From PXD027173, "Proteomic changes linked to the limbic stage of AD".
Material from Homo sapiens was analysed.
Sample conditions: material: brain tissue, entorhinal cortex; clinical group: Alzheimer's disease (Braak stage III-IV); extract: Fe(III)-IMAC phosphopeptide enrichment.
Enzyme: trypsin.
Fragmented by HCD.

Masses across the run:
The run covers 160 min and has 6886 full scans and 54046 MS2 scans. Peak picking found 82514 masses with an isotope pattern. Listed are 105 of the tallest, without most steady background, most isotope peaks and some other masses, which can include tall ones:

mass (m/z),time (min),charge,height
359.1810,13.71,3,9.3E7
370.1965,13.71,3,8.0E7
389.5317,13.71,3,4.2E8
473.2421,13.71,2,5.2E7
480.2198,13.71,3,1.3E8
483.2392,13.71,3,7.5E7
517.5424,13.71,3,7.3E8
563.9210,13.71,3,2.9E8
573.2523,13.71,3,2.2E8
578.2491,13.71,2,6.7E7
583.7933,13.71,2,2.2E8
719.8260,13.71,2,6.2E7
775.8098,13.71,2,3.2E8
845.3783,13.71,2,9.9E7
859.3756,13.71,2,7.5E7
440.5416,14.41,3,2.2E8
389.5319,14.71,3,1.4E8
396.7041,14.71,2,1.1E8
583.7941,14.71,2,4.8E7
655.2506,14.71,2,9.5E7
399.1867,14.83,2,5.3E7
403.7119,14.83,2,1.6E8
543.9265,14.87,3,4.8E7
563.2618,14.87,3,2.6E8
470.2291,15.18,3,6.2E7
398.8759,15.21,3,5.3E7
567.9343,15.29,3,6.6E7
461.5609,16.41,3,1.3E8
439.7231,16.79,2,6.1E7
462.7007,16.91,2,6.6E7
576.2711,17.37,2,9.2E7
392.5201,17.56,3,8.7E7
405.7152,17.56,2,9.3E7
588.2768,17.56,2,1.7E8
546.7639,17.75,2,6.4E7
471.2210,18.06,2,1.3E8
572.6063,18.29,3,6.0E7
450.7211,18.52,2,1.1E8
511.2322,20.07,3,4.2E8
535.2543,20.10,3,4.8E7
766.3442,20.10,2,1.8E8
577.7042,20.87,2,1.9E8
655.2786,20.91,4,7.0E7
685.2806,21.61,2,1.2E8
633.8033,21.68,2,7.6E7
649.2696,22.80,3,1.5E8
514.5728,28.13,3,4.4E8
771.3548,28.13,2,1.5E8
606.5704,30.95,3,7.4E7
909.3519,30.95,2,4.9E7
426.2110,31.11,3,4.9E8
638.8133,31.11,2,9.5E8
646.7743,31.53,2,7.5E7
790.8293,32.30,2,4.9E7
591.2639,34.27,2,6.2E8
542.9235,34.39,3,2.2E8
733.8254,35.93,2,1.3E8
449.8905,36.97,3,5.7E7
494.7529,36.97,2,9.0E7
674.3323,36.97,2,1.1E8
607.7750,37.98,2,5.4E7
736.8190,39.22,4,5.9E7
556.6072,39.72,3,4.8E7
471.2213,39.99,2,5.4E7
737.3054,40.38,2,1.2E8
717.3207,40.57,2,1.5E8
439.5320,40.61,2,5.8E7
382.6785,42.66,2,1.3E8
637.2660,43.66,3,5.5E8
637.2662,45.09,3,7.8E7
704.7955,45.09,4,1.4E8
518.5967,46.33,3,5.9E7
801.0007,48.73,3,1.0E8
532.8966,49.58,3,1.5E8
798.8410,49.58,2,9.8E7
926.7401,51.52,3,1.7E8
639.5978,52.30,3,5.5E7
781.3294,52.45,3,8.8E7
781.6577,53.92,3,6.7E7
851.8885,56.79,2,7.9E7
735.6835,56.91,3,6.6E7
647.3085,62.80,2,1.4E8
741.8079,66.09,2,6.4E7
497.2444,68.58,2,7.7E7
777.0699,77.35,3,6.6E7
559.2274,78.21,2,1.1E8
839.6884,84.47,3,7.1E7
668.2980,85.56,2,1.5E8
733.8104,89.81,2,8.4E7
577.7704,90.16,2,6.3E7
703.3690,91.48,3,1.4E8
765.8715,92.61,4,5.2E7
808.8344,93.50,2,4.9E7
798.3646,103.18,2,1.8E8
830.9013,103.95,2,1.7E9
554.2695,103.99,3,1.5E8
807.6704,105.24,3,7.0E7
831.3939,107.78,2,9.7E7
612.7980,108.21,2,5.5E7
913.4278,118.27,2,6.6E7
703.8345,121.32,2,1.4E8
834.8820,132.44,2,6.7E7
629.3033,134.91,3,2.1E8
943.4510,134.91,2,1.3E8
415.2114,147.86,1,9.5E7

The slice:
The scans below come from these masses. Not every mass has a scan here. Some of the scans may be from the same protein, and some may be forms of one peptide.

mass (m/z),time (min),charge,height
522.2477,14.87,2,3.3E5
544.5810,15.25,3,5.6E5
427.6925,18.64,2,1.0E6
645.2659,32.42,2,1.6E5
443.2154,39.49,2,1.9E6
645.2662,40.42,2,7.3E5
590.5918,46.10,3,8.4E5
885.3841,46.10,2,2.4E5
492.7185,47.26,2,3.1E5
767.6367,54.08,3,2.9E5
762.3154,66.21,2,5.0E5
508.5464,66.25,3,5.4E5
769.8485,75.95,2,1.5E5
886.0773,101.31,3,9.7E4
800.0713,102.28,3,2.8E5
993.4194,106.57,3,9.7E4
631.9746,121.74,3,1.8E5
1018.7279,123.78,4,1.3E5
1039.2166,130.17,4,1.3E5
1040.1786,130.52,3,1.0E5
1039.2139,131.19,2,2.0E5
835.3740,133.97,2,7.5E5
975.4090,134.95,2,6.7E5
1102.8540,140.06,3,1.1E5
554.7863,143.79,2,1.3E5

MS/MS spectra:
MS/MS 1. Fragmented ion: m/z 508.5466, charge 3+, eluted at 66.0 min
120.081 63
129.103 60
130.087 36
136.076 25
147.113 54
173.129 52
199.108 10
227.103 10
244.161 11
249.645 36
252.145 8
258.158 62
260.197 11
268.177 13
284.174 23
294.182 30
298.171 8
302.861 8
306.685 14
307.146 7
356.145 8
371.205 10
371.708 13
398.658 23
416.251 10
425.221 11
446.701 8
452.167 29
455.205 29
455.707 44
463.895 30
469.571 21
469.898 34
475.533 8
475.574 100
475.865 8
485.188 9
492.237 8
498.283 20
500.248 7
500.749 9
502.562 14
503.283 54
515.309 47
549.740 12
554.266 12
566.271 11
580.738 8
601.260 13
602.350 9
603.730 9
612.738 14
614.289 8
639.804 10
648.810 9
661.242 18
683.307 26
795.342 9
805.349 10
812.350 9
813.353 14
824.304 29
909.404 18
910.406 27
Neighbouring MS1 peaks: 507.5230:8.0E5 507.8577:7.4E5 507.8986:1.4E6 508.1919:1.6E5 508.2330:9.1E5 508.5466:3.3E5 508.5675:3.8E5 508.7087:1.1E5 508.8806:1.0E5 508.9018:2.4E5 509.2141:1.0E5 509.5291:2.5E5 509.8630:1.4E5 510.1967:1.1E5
Interpreted peaks:
* 120.081 = imm F
* 129.103 = y1-H2O
* 130.087 = y1-NH3
* 136.076 = imm Y
* 147.113 = y1
* 252.145 = y5-H3PO4++
* 416.251 = y4-H3PO4
* 503.283 = y5-H3PO4
* 601.260 = y5
* 602.350 = y6-H3PO4
* 661.242 = b5
* 683.307 = y6-NH3
* 824.304 = b6
Putative peptide: SFHC[Carbamidomethyl]EYVSS[Phospho]LSK, 55%; else SFHC[Carbamidomethyl]EYVSSLS[Phospho]K, 20%; else SFHC[Carbamidomethyl]EYVS[Phospho]SLSK, 10%
The site of the modification is ambiguous.

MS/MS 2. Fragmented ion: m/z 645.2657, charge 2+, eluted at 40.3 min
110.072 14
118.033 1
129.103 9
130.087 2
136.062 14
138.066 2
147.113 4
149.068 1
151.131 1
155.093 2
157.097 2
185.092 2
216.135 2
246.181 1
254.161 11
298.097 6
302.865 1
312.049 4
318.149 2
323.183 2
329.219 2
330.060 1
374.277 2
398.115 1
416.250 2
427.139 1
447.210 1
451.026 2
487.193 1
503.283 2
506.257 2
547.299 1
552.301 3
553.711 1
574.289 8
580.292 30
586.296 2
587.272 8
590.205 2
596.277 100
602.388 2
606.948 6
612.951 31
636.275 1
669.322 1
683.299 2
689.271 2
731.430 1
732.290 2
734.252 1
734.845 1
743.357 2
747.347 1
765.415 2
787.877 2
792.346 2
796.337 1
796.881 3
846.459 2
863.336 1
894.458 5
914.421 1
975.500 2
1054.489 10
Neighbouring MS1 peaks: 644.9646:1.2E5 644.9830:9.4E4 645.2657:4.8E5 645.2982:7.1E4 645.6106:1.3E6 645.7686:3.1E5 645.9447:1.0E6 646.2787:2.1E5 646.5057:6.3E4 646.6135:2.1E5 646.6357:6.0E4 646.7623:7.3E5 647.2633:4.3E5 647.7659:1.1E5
Interpreted peaks:
* 110.072 = imm H
* 129.103 = y1-H2O
* 130.087 = y1-NH3
* 147.113 = y1
* 216.135 = y2-H3PO4
* 298.097 = b2
* 329.219 = y3-H3PO4
* 416.250 = y4-H3PO4
* 427.139 = b3
* 503.283 = y5-H3PO4
* 590.205 = b4
* 596.277 = precursor-H3PO4++
* 683.299 = y6-NH3
* 689.271 = b5
* 765.415 = y7-H3PO4
* 863.336 = b7
* 894.458 = y8-H3PO4
* 1054.489 = y9-H3PO4
Putative peptide: HC[Carbamidomethyl]EYVSSLS[Phospho]K, 98%

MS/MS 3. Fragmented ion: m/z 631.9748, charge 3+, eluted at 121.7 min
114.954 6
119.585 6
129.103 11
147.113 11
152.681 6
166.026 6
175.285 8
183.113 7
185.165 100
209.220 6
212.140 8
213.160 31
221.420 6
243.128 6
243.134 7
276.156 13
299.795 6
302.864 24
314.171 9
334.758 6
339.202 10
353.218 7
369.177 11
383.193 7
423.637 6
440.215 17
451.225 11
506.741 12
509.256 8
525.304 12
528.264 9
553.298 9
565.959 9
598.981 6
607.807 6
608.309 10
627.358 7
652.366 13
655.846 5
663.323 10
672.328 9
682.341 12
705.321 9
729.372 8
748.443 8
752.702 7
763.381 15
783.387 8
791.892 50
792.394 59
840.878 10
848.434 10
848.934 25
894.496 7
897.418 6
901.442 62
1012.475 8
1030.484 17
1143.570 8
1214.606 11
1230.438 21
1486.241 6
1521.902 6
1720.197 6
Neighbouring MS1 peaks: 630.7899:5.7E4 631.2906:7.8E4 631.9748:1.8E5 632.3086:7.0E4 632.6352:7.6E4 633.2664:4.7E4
Interpreted peaks:
* 129.103 = y1-H2O
* 147.113 = y1
* 185.165 = a2
* 213.160 = b2
* 243.134 = int(LE)
* 276.156 = y2
* 314.171 = int(LEA)
* 339.202 = b4-H3PO4
* 451.225 = y7++
* 506.741 = y8-H2O++
* 598.981 = precursor-H3PO4+++
* 607.807 = y10++
* 608.309 = y10++ isotope
* 652.366 = b7-H3PO4
* 663.323 = b12++
* 672.328 = y11++
* 705.321 = y5
* 763.381 = y13-H3PO4++
* 791.892 = y14-H3PO4++
* 792.394 = y14-H3PO4++ isotope
* 840.878 = y14++
* 848.434 = y15-H3PO4++
* 848.934 = y15-H3PO4++ isotope
* 894.496 = b9-H3PO4
* 897.418 = y15++
* 901.442 = y7
* 1012.475 = y8-H2O
* 1030.484 = y8
* 1143.570 = y9
* 1214.606 = y10
Putative peptide: VLGS[Phospho]LEALEPVHYEEK isolated at M+1, 99%

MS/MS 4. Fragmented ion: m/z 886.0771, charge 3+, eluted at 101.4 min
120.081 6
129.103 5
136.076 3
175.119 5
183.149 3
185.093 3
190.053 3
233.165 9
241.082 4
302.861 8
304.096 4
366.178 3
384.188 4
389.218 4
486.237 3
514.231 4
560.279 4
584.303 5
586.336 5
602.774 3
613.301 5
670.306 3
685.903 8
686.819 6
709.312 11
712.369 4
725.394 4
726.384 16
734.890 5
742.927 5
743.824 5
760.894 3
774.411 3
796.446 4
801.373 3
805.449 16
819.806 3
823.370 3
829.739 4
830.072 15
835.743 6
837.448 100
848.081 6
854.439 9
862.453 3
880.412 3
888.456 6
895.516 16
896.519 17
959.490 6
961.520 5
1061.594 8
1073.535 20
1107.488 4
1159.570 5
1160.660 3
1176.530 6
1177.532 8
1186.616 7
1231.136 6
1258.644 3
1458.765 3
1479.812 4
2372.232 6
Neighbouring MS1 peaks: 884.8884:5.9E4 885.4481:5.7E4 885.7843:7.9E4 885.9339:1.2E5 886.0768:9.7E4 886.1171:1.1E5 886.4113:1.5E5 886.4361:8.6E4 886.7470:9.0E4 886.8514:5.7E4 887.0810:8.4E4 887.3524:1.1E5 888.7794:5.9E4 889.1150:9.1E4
Interpreted peaks:
* 120.081 = imm F
* 175.119 = y1
* 233.165 = a2
* 389.218 = b3
* 560.279 = y4
* 586.336 = b5-H3PO4
* 602.774 = b10-H3PO4++
* 686.819 = b12-H3PO4++
* 726.384 = y13++
* 760.894 = y14-H3PO4++
* 774.411 = y6
* 801.373 = y14-NH3++
* 888.456 = y7
* 959.490 = y8
* 1073.535 = y9
* 1107.488 = b9-H3PO4
* 1186.616 = y10
Putative peptide: FLQKS[Phospho]PEQS[Phospho]PPAINANTLQQER, 99%

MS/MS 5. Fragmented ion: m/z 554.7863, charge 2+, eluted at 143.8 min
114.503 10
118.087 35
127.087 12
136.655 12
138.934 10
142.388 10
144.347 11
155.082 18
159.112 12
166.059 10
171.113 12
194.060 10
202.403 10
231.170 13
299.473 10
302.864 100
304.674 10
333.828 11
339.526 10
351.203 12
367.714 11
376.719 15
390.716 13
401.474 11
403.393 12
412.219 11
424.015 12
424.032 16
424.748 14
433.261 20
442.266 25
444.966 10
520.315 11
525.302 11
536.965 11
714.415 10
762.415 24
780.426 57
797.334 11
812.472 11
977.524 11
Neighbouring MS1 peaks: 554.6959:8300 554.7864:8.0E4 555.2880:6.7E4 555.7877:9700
Interpreted peaks:
* 118.087 = y1
* 127.087 = a2
* 155.082 = b2
* 231.170 = y2
* 351.203 = b4-H2O
* 442.266 = y4-H3PO4
* 780.426 = b8-H3PO4
Putative peptide: GPTISLT[Phospho]QIV, 65%; else GPTIS[Phospho]LTQIV, 15%; else GPT[Phospho]ISLTQIV, 5%
The site of the modification is ambiguous.

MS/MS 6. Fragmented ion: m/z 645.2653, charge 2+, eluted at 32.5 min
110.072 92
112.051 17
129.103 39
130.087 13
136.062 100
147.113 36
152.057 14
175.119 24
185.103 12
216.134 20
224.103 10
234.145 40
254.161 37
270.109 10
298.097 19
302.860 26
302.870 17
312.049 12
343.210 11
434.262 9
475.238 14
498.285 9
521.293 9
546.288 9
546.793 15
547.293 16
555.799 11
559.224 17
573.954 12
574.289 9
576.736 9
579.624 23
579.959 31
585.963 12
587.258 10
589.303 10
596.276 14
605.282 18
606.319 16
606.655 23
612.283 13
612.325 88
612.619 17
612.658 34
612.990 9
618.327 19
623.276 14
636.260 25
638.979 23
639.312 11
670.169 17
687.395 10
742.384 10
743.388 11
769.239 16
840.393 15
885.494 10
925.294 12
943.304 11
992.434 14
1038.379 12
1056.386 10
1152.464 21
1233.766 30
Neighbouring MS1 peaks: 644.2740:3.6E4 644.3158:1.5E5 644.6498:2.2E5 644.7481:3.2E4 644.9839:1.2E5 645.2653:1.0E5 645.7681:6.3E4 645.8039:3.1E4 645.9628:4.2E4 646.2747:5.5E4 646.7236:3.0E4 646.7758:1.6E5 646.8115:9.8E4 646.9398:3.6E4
Interpreted peaks:
* 110.072 = imm H
* 129.103 = y1-H2O
* 130.087 = y1-NH3
* 147.113 = y1
* 216.134 = y2-H2O
* 234.145 = y2
* 298.097 = b2
* 434.262 = y4
* 521.293 = y5
* 576.736 = y9++
* 596.276 = precursor-H3PO4++
* 636.260 = precursor-H2O++
* 670.169 = b4
* 769.239 = b5
* 925.294 = b7-H2O
* 943.304 = b7
* 992.434 = y8
* 1038.379 = b8-H2O
* 1056.386 = b8
* 1152.464 = y9
Putative peptide: HC[Carbamidomethyl]EY[Phospho]VSSLSK, 99%

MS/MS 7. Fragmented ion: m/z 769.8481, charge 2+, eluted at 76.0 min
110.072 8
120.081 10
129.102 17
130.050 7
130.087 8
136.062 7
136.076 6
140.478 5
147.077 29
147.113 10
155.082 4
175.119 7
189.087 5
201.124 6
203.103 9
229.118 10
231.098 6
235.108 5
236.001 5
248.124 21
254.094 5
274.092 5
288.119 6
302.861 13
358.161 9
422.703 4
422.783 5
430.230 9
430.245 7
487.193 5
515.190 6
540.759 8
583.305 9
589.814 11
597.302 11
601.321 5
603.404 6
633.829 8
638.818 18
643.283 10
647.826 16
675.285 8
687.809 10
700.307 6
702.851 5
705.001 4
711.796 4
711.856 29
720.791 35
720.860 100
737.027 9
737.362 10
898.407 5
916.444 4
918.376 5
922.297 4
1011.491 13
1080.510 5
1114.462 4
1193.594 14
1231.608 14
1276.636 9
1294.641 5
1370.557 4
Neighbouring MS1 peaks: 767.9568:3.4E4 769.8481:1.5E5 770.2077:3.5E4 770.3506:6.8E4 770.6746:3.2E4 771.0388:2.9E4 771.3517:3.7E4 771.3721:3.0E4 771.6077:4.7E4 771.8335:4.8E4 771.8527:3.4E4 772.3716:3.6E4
Interpreted peaks:
* 110.072 = imm H
* 120.081 = imm F
* 130.050 = y1-NH3
* 147.077 = y1
* 155.082 = int(GP)
* 231.098 = y2-NH3
* 235.108 = a2
* 248.124 = y2
* 430.230 = y4-H3PO4
* 487.193 = a4
* 515.190 = b4
* 540.759 = b10-H3PO4++
* 589.814 = y11-H3PO4++
* 597.302 = b11-H3PO4++
* 643.283 = b5
* 647.826 = b12-H3PO4++
* 687.809 = b12-H2O++
* 700.307 = b6
* 720.860 = precursor-H3PO4++
* 898.407 = b8
* 1011.491 = b9
* 1080.510 = b10-H3PO4
* 1193.594 = b11-H3PO4
* 1294.641 = b12-H3PO4
Putative peptide: FDDHKGPTIS[Phospho]LTQ, 99%

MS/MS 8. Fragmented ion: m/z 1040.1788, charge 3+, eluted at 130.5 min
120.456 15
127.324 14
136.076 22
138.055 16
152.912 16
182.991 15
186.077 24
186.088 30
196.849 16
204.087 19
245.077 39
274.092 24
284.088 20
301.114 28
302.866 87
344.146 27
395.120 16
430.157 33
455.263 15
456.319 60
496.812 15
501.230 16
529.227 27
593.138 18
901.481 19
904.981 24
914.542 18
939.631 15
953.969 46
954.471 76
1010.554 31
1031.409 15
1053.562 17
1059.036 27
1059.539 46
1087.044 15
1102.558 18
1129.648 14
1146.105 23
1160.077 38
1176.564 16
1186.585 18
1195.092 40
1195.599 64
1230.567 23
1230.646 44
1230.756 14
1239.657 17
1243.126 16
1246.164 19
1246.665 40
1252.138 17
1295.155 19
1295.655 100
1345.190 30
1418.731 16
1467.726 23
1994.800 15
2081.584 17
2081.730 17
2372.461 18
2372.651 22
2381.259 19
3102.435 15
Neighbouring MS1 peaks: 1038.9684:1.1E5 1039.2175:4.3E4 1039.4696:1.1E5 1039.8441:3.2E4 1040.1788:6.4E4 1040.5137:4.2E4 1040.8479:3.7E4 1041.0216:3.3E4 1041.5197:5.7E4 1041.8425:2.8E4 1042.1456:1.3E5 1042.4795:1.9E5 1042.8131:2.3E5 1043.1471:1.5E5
Interpreted peaks:
* 186.088 = b2
* 284.088 = b3-NH3
* 301.114 = b3
* 344.146 = int(DEV)
* 430.157 = b4
* 455.263 = int(PLPF)
* 456.319 = y4
* 501.230 = a5
* 529.227 = b5
* 904.981 = y16-H3PO4++
* 953.969 = y16++
* 954.471 = y16++ isotope
* 1053.562 = y19-H3PO4++
* 1059.036 = y18++
* 1059.539 = y18++ isotope
* 1102.558 = y19++
* 1146.105 = y21-H3PO4++
* 1186.585 = y21-NH3++
* 1195.092 = y21++
* 1195.599 = y21++ isotope
* 1239.657 = y11
* 1243.126 = y22-NH3++
* 1246.164 = y23-H3PO4++
* 1246.665 = y23-H3PO4++ isotope
* 1295.155 = y23++
* 1295.655 = y23++ isotope
Putative peptide: GQDEVSLANSPLPFKQS[Phospho]PIENNSEPLVK isolated at M+1, 85%

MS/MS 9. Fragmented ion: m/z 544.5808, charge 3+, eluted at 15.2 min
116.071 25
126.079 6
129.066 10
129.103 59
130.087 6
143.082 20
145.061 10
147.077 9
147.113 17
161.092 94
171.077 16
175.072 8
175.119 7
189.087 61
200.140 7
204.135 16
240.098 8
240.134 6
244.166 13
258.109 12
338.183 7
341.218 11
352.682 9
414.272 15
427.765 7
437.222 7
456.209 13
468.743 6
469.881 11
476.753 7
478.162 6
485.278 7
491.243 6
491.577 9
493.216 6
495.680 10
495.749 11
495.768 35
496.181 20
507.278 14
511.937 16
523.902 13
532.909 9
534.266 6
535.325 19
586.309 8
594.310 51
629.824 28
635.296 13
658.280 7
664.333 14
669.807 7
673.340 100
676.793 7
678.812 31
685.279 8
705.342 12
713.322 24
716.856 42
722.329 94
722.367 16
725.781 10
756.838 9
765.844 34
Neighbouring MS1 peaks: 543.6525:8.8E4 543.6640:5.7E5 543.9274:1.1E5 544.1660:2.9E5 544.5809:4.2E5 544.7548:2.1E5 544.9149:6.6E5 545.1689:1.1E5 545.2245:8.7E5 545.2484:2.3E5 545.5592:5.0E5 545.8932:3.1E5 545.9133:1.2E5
Interpreted peaks:
* 129.103 = y1-H2O
* 130.087 = y1-NH3
* 147.077 = int(SS-CO)
* 147.113 = y1
* 161.092 = a2
* 171.077 = b2-H2O
* 175.072 = int(SS)
* 189.087 = b2
* 204.135 = y2
* 258.109 = b3-H2O
* 414.272 = y4
* 427.765 = y8-H3PO4++
* 476.753 = y8++
* 485.278 = y9-H3PO4++
* 534.266 = y9++
* 586.309 = y11-H3PO4++
* 629.824 = y12-H3PO4++
* 635.296 = y11++
* 669.807 = y12-H2O++
* 673.340 = y13-H3PO4++
* 678.812 = y12++
* 713.322 = y13-H2O++
* 716.856 = y14-H3PO4++
* 722.329 = y13++
* 756.838 = y14-H2O++
* 765.844 = y14++
Putative peptide: TSSSSDDSKRS[Phospho]PLGK, 80%; else TSSSSDDS[Phospho]KRSPLGK, 20%
The site of the modification is ambiguous.

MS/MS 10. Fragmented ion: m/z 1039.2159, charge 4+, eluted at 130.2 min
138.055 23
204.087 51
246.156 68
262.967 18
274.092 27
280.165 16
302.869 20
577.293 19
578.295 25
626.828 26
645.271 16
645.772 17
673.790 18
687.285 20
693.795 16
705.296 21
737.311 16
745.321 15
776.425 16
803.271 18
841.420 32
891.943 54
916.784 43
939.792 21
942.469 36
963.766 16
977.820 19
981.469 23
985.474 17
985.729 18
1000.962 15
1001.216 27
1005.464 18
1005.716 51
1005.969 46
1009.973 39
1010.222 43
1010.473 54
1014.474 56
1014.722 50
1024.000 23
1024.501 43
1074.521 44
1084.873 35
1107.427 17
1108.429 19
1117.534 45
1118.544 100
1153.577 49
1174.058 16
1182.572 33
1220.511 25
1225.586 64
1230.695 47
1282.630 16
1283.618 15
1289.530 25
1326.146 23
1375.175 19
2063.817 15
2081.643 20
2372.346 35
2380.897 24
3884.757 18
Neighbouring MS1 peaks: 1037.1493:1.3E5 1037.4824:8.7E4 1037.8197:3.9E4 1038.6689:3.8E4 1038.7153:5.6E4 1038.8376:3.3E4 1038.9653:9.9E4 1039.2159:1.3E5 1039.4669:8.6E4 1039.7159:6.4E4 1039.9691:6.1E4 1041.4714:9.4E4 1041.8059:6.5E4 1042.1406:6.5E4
Interpreted peaks:
* 246.156 = y2
* 577.293 = y10++
* 626.828 = y11++
* 705.296 = b7-H3PO4
* 803.271 = b7
* 841.420 = y16++
* 891.943 = y17++
* 942.469 = y18++
* 1024.000 = y19++
* 1024.501 = y19++ isotope
* 1074.521 = y20++
* 1107.427 = b10-H2O
* 1108.429 = b10-H2O isotope
* 1153.577 = y10
* 1220.511 = b11-H2O
* 1225.586 = y23++
Putative peptide: EPS[Phospho]GNHTPPQLS[Phospho]PSLSQSTYTTGGSLDVPHIIM[Oxidation]QGDAR isolated at M+2, 40%; else EPSGNHT[Phospho]PPQLS[Phospho]PSLSQSTYTTGGSLDVPHIIM[Oxidation]QGDAR isolated at M+2, 30%; else EPS[Phospho]GNHTPPQLSPS[Phospho]LSQSTYTTGGSLDVPHIIM[Oxidation]QGDAR isolated at M+2, 10%; else EPSGNHT[Phospho]PPQLSPS[Phospho]LSQSTYTTGGSLDVPHIIM[Oxidation]QGDAR isolated at M+2, 5%
The site of the modification is ambiguous.

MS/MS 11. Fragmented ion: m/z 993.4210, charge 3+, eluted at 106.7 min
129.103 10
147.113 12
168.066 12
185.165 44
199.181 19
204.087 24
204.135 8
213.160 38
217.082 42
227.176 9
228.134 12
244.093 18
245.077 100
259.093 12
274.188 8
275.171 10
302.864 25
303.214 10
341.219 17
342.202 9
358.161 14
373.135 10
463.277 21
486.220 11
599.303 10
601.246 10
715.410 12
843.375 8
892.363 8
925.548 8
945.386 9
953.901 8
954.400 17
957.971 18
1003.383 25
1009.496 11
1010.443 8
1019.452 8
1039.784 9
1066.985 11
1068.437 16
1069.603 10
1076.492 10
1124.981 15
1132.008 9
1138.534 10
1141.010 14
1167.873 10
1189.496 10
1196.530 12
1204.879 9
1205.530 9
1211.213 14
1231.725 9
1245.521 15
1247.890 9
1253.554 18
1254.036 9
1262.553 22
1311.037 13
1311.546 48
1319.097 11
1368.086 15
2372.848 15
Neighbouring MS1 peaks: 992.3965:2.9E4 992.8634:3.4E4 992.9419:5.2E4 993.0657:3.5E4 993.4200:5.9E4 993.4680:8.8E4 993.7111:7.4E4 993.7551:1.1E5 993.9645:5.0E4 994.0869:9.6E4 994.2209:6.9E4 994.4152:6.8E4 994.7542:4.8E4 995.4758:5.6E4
Interpreted peaks:
* 129.103 = y1-H2O
* 147.113 = y1
* 217.082 = a2
* 245.077 = b2
* 303.214 = y2
* 358.161 = b3
* 373.135 = int(NEE)
* 486.220 = int(ELNE)
* 601.246 = b5
* 843.375 = b7
* 1003.383 = y16-NH3++
* 1009.496 = y8
* 1019.452 = y17-H3PO4++
* 1068.437 = y17++
* 1124.981 = y18++
* 1138.534 = y9
* 1189.496 = y19++
* 1196.530 = b10-NH3
* 1245.521 = y20-NH3++
* 1253.554 = y10
* 1254.036 = y20++
* 1311.037 = y21++
Putative peptide: DELNEELIQEES[Phospho]SEDEGEYEEVRK, 50%; else DELNEELIQEESS[Phospho]EDEGEYEEVRK, 40%
The site of the modification is ambiguous.

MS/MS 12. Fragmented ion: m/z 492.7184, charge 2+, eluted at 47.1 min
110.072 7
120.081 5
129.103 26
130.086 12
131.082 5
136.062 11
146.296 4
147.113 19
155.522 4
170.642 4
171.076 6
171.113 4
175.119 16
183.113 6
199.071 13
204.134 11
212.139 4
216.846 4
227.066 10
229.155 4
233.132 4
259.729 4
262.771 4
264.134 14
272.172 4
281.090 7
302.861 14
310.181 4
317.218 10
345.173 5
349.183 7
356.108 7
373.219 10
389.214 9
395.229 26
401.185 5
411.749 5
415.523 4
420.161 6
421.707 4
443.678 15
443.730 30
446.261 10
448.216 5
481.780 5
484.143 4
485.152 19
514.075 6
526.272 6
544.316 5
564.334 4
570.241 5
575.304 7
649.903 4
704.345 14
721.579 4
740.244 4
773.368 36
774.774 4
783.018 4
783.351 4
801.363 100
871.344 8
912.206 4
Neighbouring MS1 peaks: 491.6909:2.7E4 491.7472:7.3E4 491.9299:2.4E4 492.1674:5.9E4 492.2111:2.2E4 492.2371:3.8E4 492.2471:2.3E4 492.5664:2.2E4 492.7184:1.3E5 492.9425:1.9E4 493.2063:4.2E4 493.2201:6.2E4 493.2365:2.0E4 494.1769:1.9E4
Interpreted peaks:
* 129.103 = y1-H2O
* 130.086 = y1-NH3
* 147.113 = y1
* 183.113 = b2-H3PO4
* 204.134 = y2
* 281.090 = b2
* 317.218 = y3
* 443.730 = precursor-H3PO4++
* 446.261 = y4
* 570.241 = b5-H3PO4
* 575.304 = y5
* 704.345 = y6
* 773.368 = y7-H3PO4
* 871.344 = y7
Putative peptide: IS[Phospho]EEELGK, 99%

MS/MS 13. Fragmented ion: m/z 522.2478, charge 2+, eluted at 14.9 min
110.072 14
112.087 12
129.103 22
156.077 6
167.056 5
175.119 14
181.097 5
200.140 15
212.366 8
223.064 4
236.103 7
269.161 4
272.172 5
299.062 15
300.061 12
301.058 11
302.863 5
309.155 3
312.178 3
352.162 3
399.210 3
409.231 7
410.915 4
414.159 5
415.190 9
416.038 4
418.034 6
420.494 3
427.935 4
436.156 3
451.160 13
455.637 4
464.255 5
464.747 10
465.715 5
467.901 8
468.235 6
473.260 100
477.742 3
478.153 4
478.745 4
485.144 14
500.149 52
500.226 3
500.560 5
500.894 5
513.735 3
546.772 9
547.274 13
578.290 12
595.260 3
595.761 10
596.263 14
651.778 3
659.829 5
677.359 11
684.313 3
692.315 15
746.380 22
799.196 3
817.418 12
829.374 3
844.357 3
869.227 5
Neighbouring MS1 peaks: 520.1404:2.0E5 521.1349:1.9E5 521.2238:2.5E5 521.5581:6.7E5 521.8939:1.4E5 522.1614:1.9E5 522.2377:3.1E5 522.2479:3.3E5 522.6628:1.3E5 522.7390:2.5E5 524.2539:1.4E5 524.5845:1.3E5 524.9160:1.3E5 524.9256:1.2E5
Interpreted peaks:
* 112.087 = imm R-NH3
* 175.119 = y1
* 200.140 = b2
* 269.161 = b3-H3PO4
* 473.260 = precursor-H3PO4++
* 513.735 = precursor-NH3++
* 578.290 = y6
* 677.359 = y7
* 746.380 = y8-H3PO4
* 817.418 = y9-H3PO4
* 844.357 = y8
Putative peptide: KAS[Phospho]VGSASTR, 99%

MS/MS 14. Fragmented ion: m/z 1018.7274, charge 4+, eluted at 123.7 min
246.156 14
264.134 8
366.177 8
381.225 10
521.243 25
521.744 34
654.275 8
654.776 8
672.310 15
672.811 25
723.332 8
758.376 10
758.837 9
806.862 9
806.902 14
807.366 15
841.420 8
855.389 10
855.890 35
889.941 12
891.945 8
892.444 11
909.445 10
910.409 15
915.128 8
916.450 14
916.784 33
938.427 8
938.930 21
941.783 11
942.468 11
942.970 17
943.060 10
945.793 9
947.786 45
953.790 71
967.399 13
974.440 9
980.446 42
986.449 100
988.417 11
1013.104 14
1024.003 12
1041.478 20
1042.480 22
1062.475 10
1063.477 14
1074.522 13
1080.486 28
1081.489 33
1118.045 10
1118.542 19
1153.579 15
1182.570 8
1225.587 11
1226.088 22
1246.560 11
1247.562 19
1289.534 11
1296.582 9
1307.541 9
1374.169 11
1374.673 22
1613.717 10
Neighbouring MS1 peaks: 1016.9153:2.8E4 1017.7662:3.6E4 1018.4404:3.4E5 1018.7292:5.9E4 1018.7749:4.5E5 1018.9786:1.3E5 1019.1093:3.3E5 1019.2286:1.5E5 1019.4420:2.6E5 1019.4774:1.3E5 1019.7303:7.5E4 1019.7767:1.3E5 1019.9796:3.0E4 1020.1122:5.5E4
Interpreted peaks:
* 246.156 = y2
* 654.275 = b12-H2O++
* 654.776 = b12-H2O++ isotope
* 841.420 = y16++
* 855.389 = b16++
* 891.945 = y17++
* 892.444 = y17++ isotope
* 910.409 = b17-H2O++
* 916.450 = y26+++
* 916.784 = y26+++ isotope
* 942.468 = y18++
* 942.970 = y18++ isotope
* 1024.003 = y19++
* 1074.522 = y20++
* 1118.045 = y21++
* 1118.542 = y21++ isotope
* 1153.579 = y10
* 1225.587 = y23++
* 1226.088 = y23++ isotope
* 1307.541 = b12-H2O
* 1374.169 = y26++
* 1374.673 = y26++ isotope
Putative peptide: EPSGNHT[Phospho]PPQLSPSLSQSTYTTGGSLDVPHIIM[Oxidation]QGDAR, 55%; else EPSGNHTPPQLS[Phospho]PSLSQSTYTTGGSLDVPHIIM[Oxidation]QGDAR, 20%; else EPS[Phospho]GNHTPPQLSPSLSQSTYTTGGSLDVPHIIM[Oxidation]QGDAR, 15%
The site of the modification is ambiguous.

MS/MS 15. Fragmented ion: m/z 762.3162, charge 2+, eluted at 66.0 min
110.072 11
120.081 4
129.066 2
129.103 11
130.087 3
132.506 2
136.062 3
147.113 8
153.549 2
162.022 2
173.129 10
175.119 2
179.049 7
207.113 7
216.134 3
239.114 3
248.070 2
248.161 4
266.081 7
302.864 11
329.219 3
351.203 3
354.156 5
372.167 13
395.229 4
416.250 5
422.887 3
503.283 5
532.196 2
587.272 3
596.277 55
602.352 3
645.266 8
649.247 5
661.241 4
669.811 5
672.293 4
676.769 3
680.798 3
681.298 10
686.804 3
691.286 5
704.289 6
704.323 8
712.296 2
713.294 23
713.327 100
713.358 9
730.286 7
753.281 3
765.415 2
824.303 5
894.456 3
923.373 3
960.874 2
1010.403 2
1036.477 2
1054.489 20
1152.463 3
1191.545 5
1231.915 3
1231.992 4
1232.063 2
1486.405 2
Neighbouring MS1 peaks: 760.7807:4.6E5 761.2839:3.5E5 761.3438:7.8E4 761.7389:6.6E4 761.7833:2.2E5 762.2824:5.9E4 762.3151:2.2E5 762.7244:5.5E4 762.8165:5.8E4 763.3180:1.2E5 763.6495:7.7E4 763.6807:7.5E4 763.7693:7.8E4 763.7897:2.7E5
Compared with scan 2, the neutral mass is about 234.10 Da heavier. Shared peaks include scan 2's y1. Moved by the same mass: that scan's b2 to 532.196 (b4 here), b3 to 661.241 (b5 here), b4 to 824.303 (b6 here), b5 to 923.373 (b7 here).
Interpreted peaks:
* 110.072 = imm H
* 120.081 = imm F
* 129.103 = y1-H2O
* 130.087 = y1-NH3
* 147.113 = y1
* 207.113 = a2
* 216.134 = y2-H3PO4
* 329.219 = y3-H3PO4
* 354.156 = b3-H2O
* 372.167 = b3
* 416.250 = y4-H3PO4
* 503.283 = y5-H3PO4
* 532.196 = b4
* 596.277 = y10-H3PO4++
* 602.352 = y6-H3PO4
* 645.266 = y10++
* 661.241 = b5
* 669.811 = y11-H3PO4++
* 713.327 = precursor-H3PO4++
* 765.415 = y7-H3PO4
* 824.303 = b6
* 894.456 = y8-H3PO4
* 923.373 = b7
* 1010.403 = b8
* 1054.489 = y9-H3PO4
* 1152.463 = y9
* 1191.545 = y10-H3PO4
Putative peptide: SFHC[Carbamidomethyl]EYVSSLS[Phospho]K, 70%; else SFHC[Carbamidomethyl]EYVSS[Phospho]LSK, 30%
The site of the modification is ambiguous.

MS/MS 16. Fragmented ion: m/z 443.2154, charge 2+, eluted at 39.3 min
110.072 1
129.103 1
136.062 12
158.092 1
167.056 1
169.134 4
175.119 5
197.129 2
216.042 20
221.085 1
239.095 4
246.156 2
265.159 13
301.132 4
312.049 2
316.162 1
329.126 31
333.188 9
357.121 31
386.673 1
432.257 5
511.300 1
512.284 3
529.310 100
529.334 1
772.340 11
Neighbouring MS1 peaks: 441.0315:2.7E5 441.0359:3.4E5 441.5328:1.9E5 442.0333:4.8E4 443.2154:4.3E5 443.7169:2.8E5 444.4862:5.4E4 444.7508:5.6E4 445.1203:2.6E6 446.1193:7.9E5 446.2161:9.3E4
Interpreted peaks:
* 158.092 = y1-NH3
* 169.134 = int(PV-CO)
* 175.119 = y1
* 197.129 = int(PV)
* 216.042 = imm Y(ph)
* 246.156 = y2
* 265.159 = y5++
* 316.162 = y3-NH3
* 329.126 = a2
* 333.188 = y3
* 357.121 = b2
* 386.673 = y6++
* 432.257 = y4
* 511.300 = y5-H2O
* 512.284 = y5-NH3
* 529.310 = y5
* 772.340 = y6
Putative peptide: LY[Phospho]PVSAR, 99%

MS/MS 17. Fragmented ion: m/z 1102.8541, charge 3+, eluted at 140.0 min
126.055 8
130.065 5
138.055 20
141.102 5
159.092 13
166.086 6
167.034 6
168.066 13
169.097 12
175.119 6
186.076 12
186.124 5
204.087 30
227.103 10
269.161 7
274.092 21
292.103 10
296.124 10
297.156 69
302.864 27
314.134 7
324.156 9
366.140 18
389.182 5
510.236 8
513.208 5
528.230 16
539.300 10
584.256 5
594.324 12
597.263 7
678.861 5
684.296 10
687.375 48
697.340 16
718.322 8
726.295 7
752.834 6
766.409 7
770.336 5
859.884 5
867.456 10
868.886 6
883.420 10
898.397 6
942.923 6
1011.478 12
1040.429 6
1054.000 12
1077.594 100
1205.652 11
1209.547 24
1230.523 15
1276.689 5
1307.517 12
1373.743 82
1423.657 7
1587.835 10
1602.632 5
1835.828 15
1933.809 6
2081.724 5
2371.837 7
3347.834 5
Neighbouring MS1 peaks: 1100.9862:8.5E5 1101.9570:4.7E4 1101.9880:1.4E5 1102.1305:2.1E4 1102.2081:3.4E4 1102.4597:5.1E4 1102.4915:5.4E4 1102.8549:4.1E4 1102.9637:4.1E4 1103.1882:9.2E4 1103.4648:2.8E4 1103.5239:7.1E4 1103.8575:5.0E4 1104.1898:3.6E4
Interpreted peaks:
* 141.102 = int(PA-CO)
* 159.092 = imm W
* 169.097 = int(PA)
* 175.119 = y1
* 227.103 = int(PE)
* 296.124 = int(PES-H2O)
* 297.156 = int(PAQ)
* 314.134 = int(PES)
* 528.230 = int(PESVD)
* 539.300 = y9++
* 584.256 = b5
* 594.324 = y10-H2O++
* 678.861 = y12-NH3++
* 687.375 = y12++
* 697.340 = b6
* 766.409 = y6
* 770.336 = int(PEDEIW)
* 867.456 = y7
* 883.420 = b7
* 1011.478 = b8
* 1077.594 = y9
* 1205.652 = y10
* 1209.547 = b10-H3PO4
* 1276.689 = y11
* 1307.517 = b10
* 1373.743 = y12
* 1587.835 = y14
* 1602.632 = b13-H2O
* 1835.828 = b16-H3PO4
* 1933.809 = b16
Putative peptide: IPEDEIWQS[Phospho]EPESVDVPAQPITTTFLER, 85%

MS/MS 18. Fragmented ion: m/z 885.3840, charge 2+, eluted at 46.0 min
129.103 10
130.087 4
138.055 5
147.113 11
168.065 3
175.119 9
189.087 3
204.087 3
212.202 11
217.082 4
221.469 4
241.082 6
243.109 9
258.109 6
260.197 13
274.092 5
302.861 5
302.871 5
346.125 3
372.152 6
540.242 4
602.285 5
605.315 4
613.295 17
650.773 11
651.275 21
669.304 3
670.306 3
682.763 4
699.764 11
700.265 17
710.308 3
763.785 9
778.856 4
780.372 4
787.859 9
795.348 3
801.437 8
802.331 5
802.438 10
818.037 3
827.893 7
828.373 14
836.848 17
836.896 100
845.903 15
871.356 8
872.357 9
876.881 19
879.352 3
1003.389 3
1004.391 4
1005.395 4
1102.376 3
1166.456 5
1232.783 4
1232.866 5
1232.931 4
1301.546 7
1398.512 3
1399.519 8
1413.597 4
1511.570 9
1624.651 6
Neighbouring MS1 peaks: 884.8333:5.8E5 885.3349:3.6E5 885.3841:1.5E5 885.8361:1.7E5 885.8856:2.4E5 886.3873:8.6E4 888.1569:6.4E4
Interpreted peaks:
* 129.103 = y1-H2O
* 130.087 = y1-NH3
* 147.113 = y1
* 189.087 = a2
* 217.082 = b2
* 260.197 = y2
* 605.315 = y5
* 801.437 = y7
* 802.331 = b7
* 871.356 = b8-H3PO4
* 872.357 = b8-H3PO4 isotope
Putative peptide: DTAENRDS[Phospho]PVSEEIK, 90%

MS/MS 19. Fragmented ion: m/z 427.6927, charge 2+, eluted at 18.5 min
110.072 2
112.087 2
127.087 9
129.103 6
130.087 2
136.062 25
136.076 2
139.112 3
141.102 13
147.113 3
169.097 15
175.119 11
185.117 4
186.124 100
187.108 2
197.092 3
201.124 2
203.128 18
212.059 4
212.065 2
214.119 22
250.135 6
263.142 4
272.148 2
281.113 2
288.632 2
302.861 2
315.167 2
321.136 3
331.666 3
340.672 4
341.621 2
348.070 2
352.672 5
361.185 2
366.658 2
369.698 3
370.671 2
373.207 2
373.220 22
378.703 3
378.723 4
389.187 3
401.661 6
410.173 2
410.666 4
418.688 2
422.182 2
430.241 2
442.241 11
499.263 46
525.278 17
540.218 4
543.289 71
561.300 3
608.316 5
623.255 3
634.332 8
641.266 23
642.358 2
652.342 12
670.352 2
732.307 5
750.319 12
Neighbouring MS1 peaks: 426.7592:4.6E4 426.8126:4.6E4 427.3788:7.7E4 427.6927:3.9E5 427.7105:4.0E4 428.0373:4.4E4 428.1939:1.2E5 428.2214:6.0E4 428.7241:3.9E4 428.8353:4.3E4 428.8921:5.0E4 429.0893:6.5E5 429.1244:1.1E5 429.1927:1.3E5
Interpreted peaks:
* 112.087 = imm R-NH3
* 175.119 = y1
* 186.124 = a2
* 197.092 = b2-NH3
* 201.124 = int(VT)
* 214.119 = b2
* 272.148 = y5-H3PO4++
* 315.167 = b3
* 321.136 = y5++
* 370.671 = y6++
* 373.220 = y3
* 378.703 = precursor-H3PO4++
* 418.688 = precursor-H2O++
* 442.241 = y4-H3PO4
* 540.218 = y4
* 543.289 = y5-H3PO4
* 623.255 = y5-H2O
* 641.266 = y5
* 642.358 = y6-H3PO4
Putative peptide: NVTS[Phospho]PTR, 99%

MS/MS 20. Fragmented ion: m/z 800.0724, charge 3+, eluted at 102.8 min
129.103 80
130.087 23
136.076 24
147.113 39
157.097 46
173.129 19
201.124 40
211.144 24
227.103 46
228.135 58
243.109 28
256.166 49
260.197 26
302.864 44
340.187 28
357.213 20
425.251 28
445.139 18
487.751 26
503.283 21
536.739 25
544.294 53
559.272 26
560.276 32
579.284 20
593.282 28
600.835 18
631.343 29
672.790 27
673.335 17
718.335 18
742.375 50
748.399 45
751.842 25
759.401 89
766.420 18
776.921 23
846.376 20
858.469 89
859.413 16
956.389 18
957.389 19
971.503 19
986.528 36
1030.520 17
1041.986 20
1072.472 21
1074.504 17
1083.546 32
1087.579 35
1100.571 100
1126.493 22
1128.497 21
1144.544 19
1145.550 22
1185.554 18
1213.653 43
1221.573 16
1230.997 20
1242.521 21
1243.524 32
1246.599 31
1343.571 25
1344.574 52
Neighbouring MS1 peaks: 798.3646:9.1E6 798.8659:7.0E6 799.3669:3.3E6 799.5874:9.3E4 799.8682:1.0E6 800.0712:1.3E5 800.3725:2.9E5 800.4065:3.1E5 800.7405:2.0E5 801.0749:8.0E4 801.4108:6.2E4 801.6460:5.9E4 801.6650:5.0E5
Interpreted peaks:
* 129.103 = y1-H2O
* 130.087 = y1-NH3
* 147.113 = y1
* 227.103 = int(PE)
* 228.135 = b2
* 243.109 = int(NQ)
* 260.197 = y2
* 340.187 = int(PEI)
* 425.251 = b4-H3PO4
* 487.751 = b9-H3PO4++
* 503.283 = y4
* 536.739 = b9++
* 544.294 = b10-H3PO4++
* 593.282 = b10++
* 600.835 = b11-H3PO4++
* 631.343 = y5
* 742.375 = y6-NH3
* 748.399 = b7-H3PO4
* 759.401 = y6
* 776.921 = y13++
* 846.376 = b7
* 858.469 = y7
* 986.528 = y8
* 1072.472 = b9
* 1083.546 = y9-NH3
* 1087.579 = b10-H3PO4
* 1100.571 = y9
* 1185.554 = b10
* 1213.653 = y10
Putative peptide: VQKS[Phospho]PPEPEIINQVQQNELK, 99%

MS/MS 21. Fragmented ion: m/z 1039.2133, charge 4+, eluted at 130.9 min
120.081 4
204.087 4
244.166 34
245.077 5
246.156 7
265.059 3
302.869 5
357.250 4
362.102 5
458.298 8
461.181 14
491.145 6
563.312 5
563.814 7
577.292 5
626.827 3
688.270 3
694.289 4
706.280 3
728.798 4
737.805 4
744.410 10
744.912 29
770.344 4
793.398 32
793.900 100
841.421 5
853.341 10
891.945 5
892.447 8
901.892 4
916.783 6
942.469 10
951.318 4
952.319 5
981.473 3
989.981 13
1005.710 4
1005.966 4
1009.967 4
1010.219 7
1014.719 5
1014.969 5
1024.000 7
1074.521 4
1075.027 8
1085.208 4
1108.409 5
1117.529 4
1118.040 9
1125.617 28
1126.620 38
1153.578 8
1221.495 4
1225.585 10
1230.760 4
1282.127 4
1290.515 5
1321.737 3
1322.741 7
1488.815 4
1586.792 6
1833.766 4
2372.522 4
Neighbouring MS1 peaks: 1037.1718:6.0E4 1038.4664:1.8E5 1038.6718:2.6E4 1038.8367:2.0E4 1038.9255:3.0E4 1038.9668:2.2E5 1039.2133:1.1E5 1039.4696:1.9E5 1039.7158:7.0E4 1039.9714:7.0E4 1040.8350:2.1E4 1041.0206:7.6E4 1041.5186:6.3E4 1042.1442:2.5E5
Interpreted peaks:
* 246.156 = y2
* 491.145 = b8++
* 577.292 = y10++
* 626.827 = y11++
* 841.421 = y16++
* 891.945 = y17++
* 892.447 = y17++ isotope
* 942.469 = y18++
* 1024.000 = y19++
* 1074.521 = y20++
* 1075.027 = y20++ isotope
* 1108.409 = b10-H3PO4
* 1118.040 = y21++
* 1153.578 = y10
* 1221.495 = b11-H3PO4
* 1225.585 = y23++
* 1282.127 = y24++
* 1586.792 = y30++
Putative peptide: EPS[Phospho]GN[Deamidated]HT[Phospho]PPQLSPSLSQSTYTTGGSLDVPHIIM[Oxidation]QGDAR isolated at M+1, 85%

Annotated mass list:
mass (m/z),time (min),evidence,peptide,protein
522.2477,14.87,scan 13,KAS[Phospho]VGSASTR,GABRA4
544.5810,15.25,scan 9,TSSSSDDSKRS[Phospho]PLGK (site uncertain),ZDHHC5
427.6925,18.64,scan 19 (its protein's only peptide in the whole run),NVTS[Phospho]PTR,BTBD10 (rests on one peptide)
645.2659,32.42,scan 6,HC[Carbamidomethyl]EY[Phospho]VSSLSK,ATP6AP1
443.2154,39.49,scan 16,LY[Phospho]PVSAR,ATP6AP1
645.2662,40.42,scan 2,HC[Carbamidomethyl]EYVSSLS[Phospho]K,ATP6AP1
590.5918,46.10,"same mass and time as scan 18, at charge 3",DTAENRDS[Phospho]PVSEEIK,GPR155
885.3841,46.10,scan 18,DTAENRDS[Phospho]PVSEEIK,GPR155
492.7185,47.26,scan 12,IS[Phospho]EEELGK,ANKS1B
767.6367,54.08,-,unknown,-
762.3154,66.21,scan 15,SFHC[Carbamidomethyl]EYVSSLS[Phospho]K (site uncertain),ATP6AP1
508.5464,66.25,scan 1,SFHC[Carbamidomethyl]EYVSS[Phospho]LSK (site uncertain),ATP6AP1
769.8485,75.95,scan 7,FDDHKGPTIS[Phospho]LTQ,ATP6AP1
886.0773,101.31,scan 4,FLQKS[Phospho]PEQS[Phospho]PPAINANTLQQER,GPR155
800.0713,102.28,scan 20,VQKS[Phospho]PPEPEIINQVQQNELK,INPP5F
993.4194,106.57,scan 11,DELNEELIQEES[Phospho]SEDEGEYEEVRK (site uncertain),NEMF
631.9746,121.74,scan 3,VLGS[Phospho]LEALEPVHYEEK isolated at M+1,MAOB
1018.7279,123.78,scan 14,EPSGNHT[Phospho]PPQLSPSLSQSTYTTGGSLDVPHIIM[Oxidation]QGDAR (site uncertain),ANKS1B
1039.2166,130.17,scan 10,EPS[Phospho]GNHTPPQLS[Phospho]PSLSQSTYTTGGSLDVPHIIM[Oxidation]QGDAR isolated at M+2 (site uncertain),ANKS1B
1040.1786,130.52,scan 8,GQDEVSLANSPLPFKQS[Phospho]PIENNSEPLVK isolated at M+1,ANKS1B
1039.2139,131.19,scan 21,EPS[Phospho]GN[Deamidated]HT[Phospho]PPQLSPSLSQSTYTTGGSLDVPHIIM[Oxidation]QGDAR isolated at M+1,ANKS1B
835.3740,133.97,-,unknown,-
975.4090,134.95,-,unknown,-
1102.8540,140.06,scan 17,IPEDEIWQS[Phospho]EPESVDVPAQPITTTFLER,MAOB
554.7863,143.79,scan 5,GPTISLT[Phospho]QIV (site uncertain),ATP6AP1

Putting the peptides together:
- Scans 1, 2, 5, 6, 7, 15 and 16: 5 peptides of V-type proton ATPase subunit S1 (ATP6AP1, Q15904). These scans cover residues 331-337, 368-379 and 456-470 of its 470 residues.
- Scans 3 and 17: 2 peptides of Amine oxidase [flavin-containing] B (MAOB, P27338). These scans cover residues 371-386 and 457-484 of its 520 residues.
- Scans 4 and 18: 2 peptides of Lysosomal cholesterol signaling protein (GPR155, Q7Z3F1). These scans cover residues 734-748 and 833-854 of its 870 residues.
- Scans 8, 10, 12, 14 and 21: 3 peptides of Ankyrin repeat and sterile alpha motif domain-containing protein 1B (ANKS1B, Q7Z6G8). These scans cover residues 363-370, 635-662 and 963-1000 of its 1248 residues.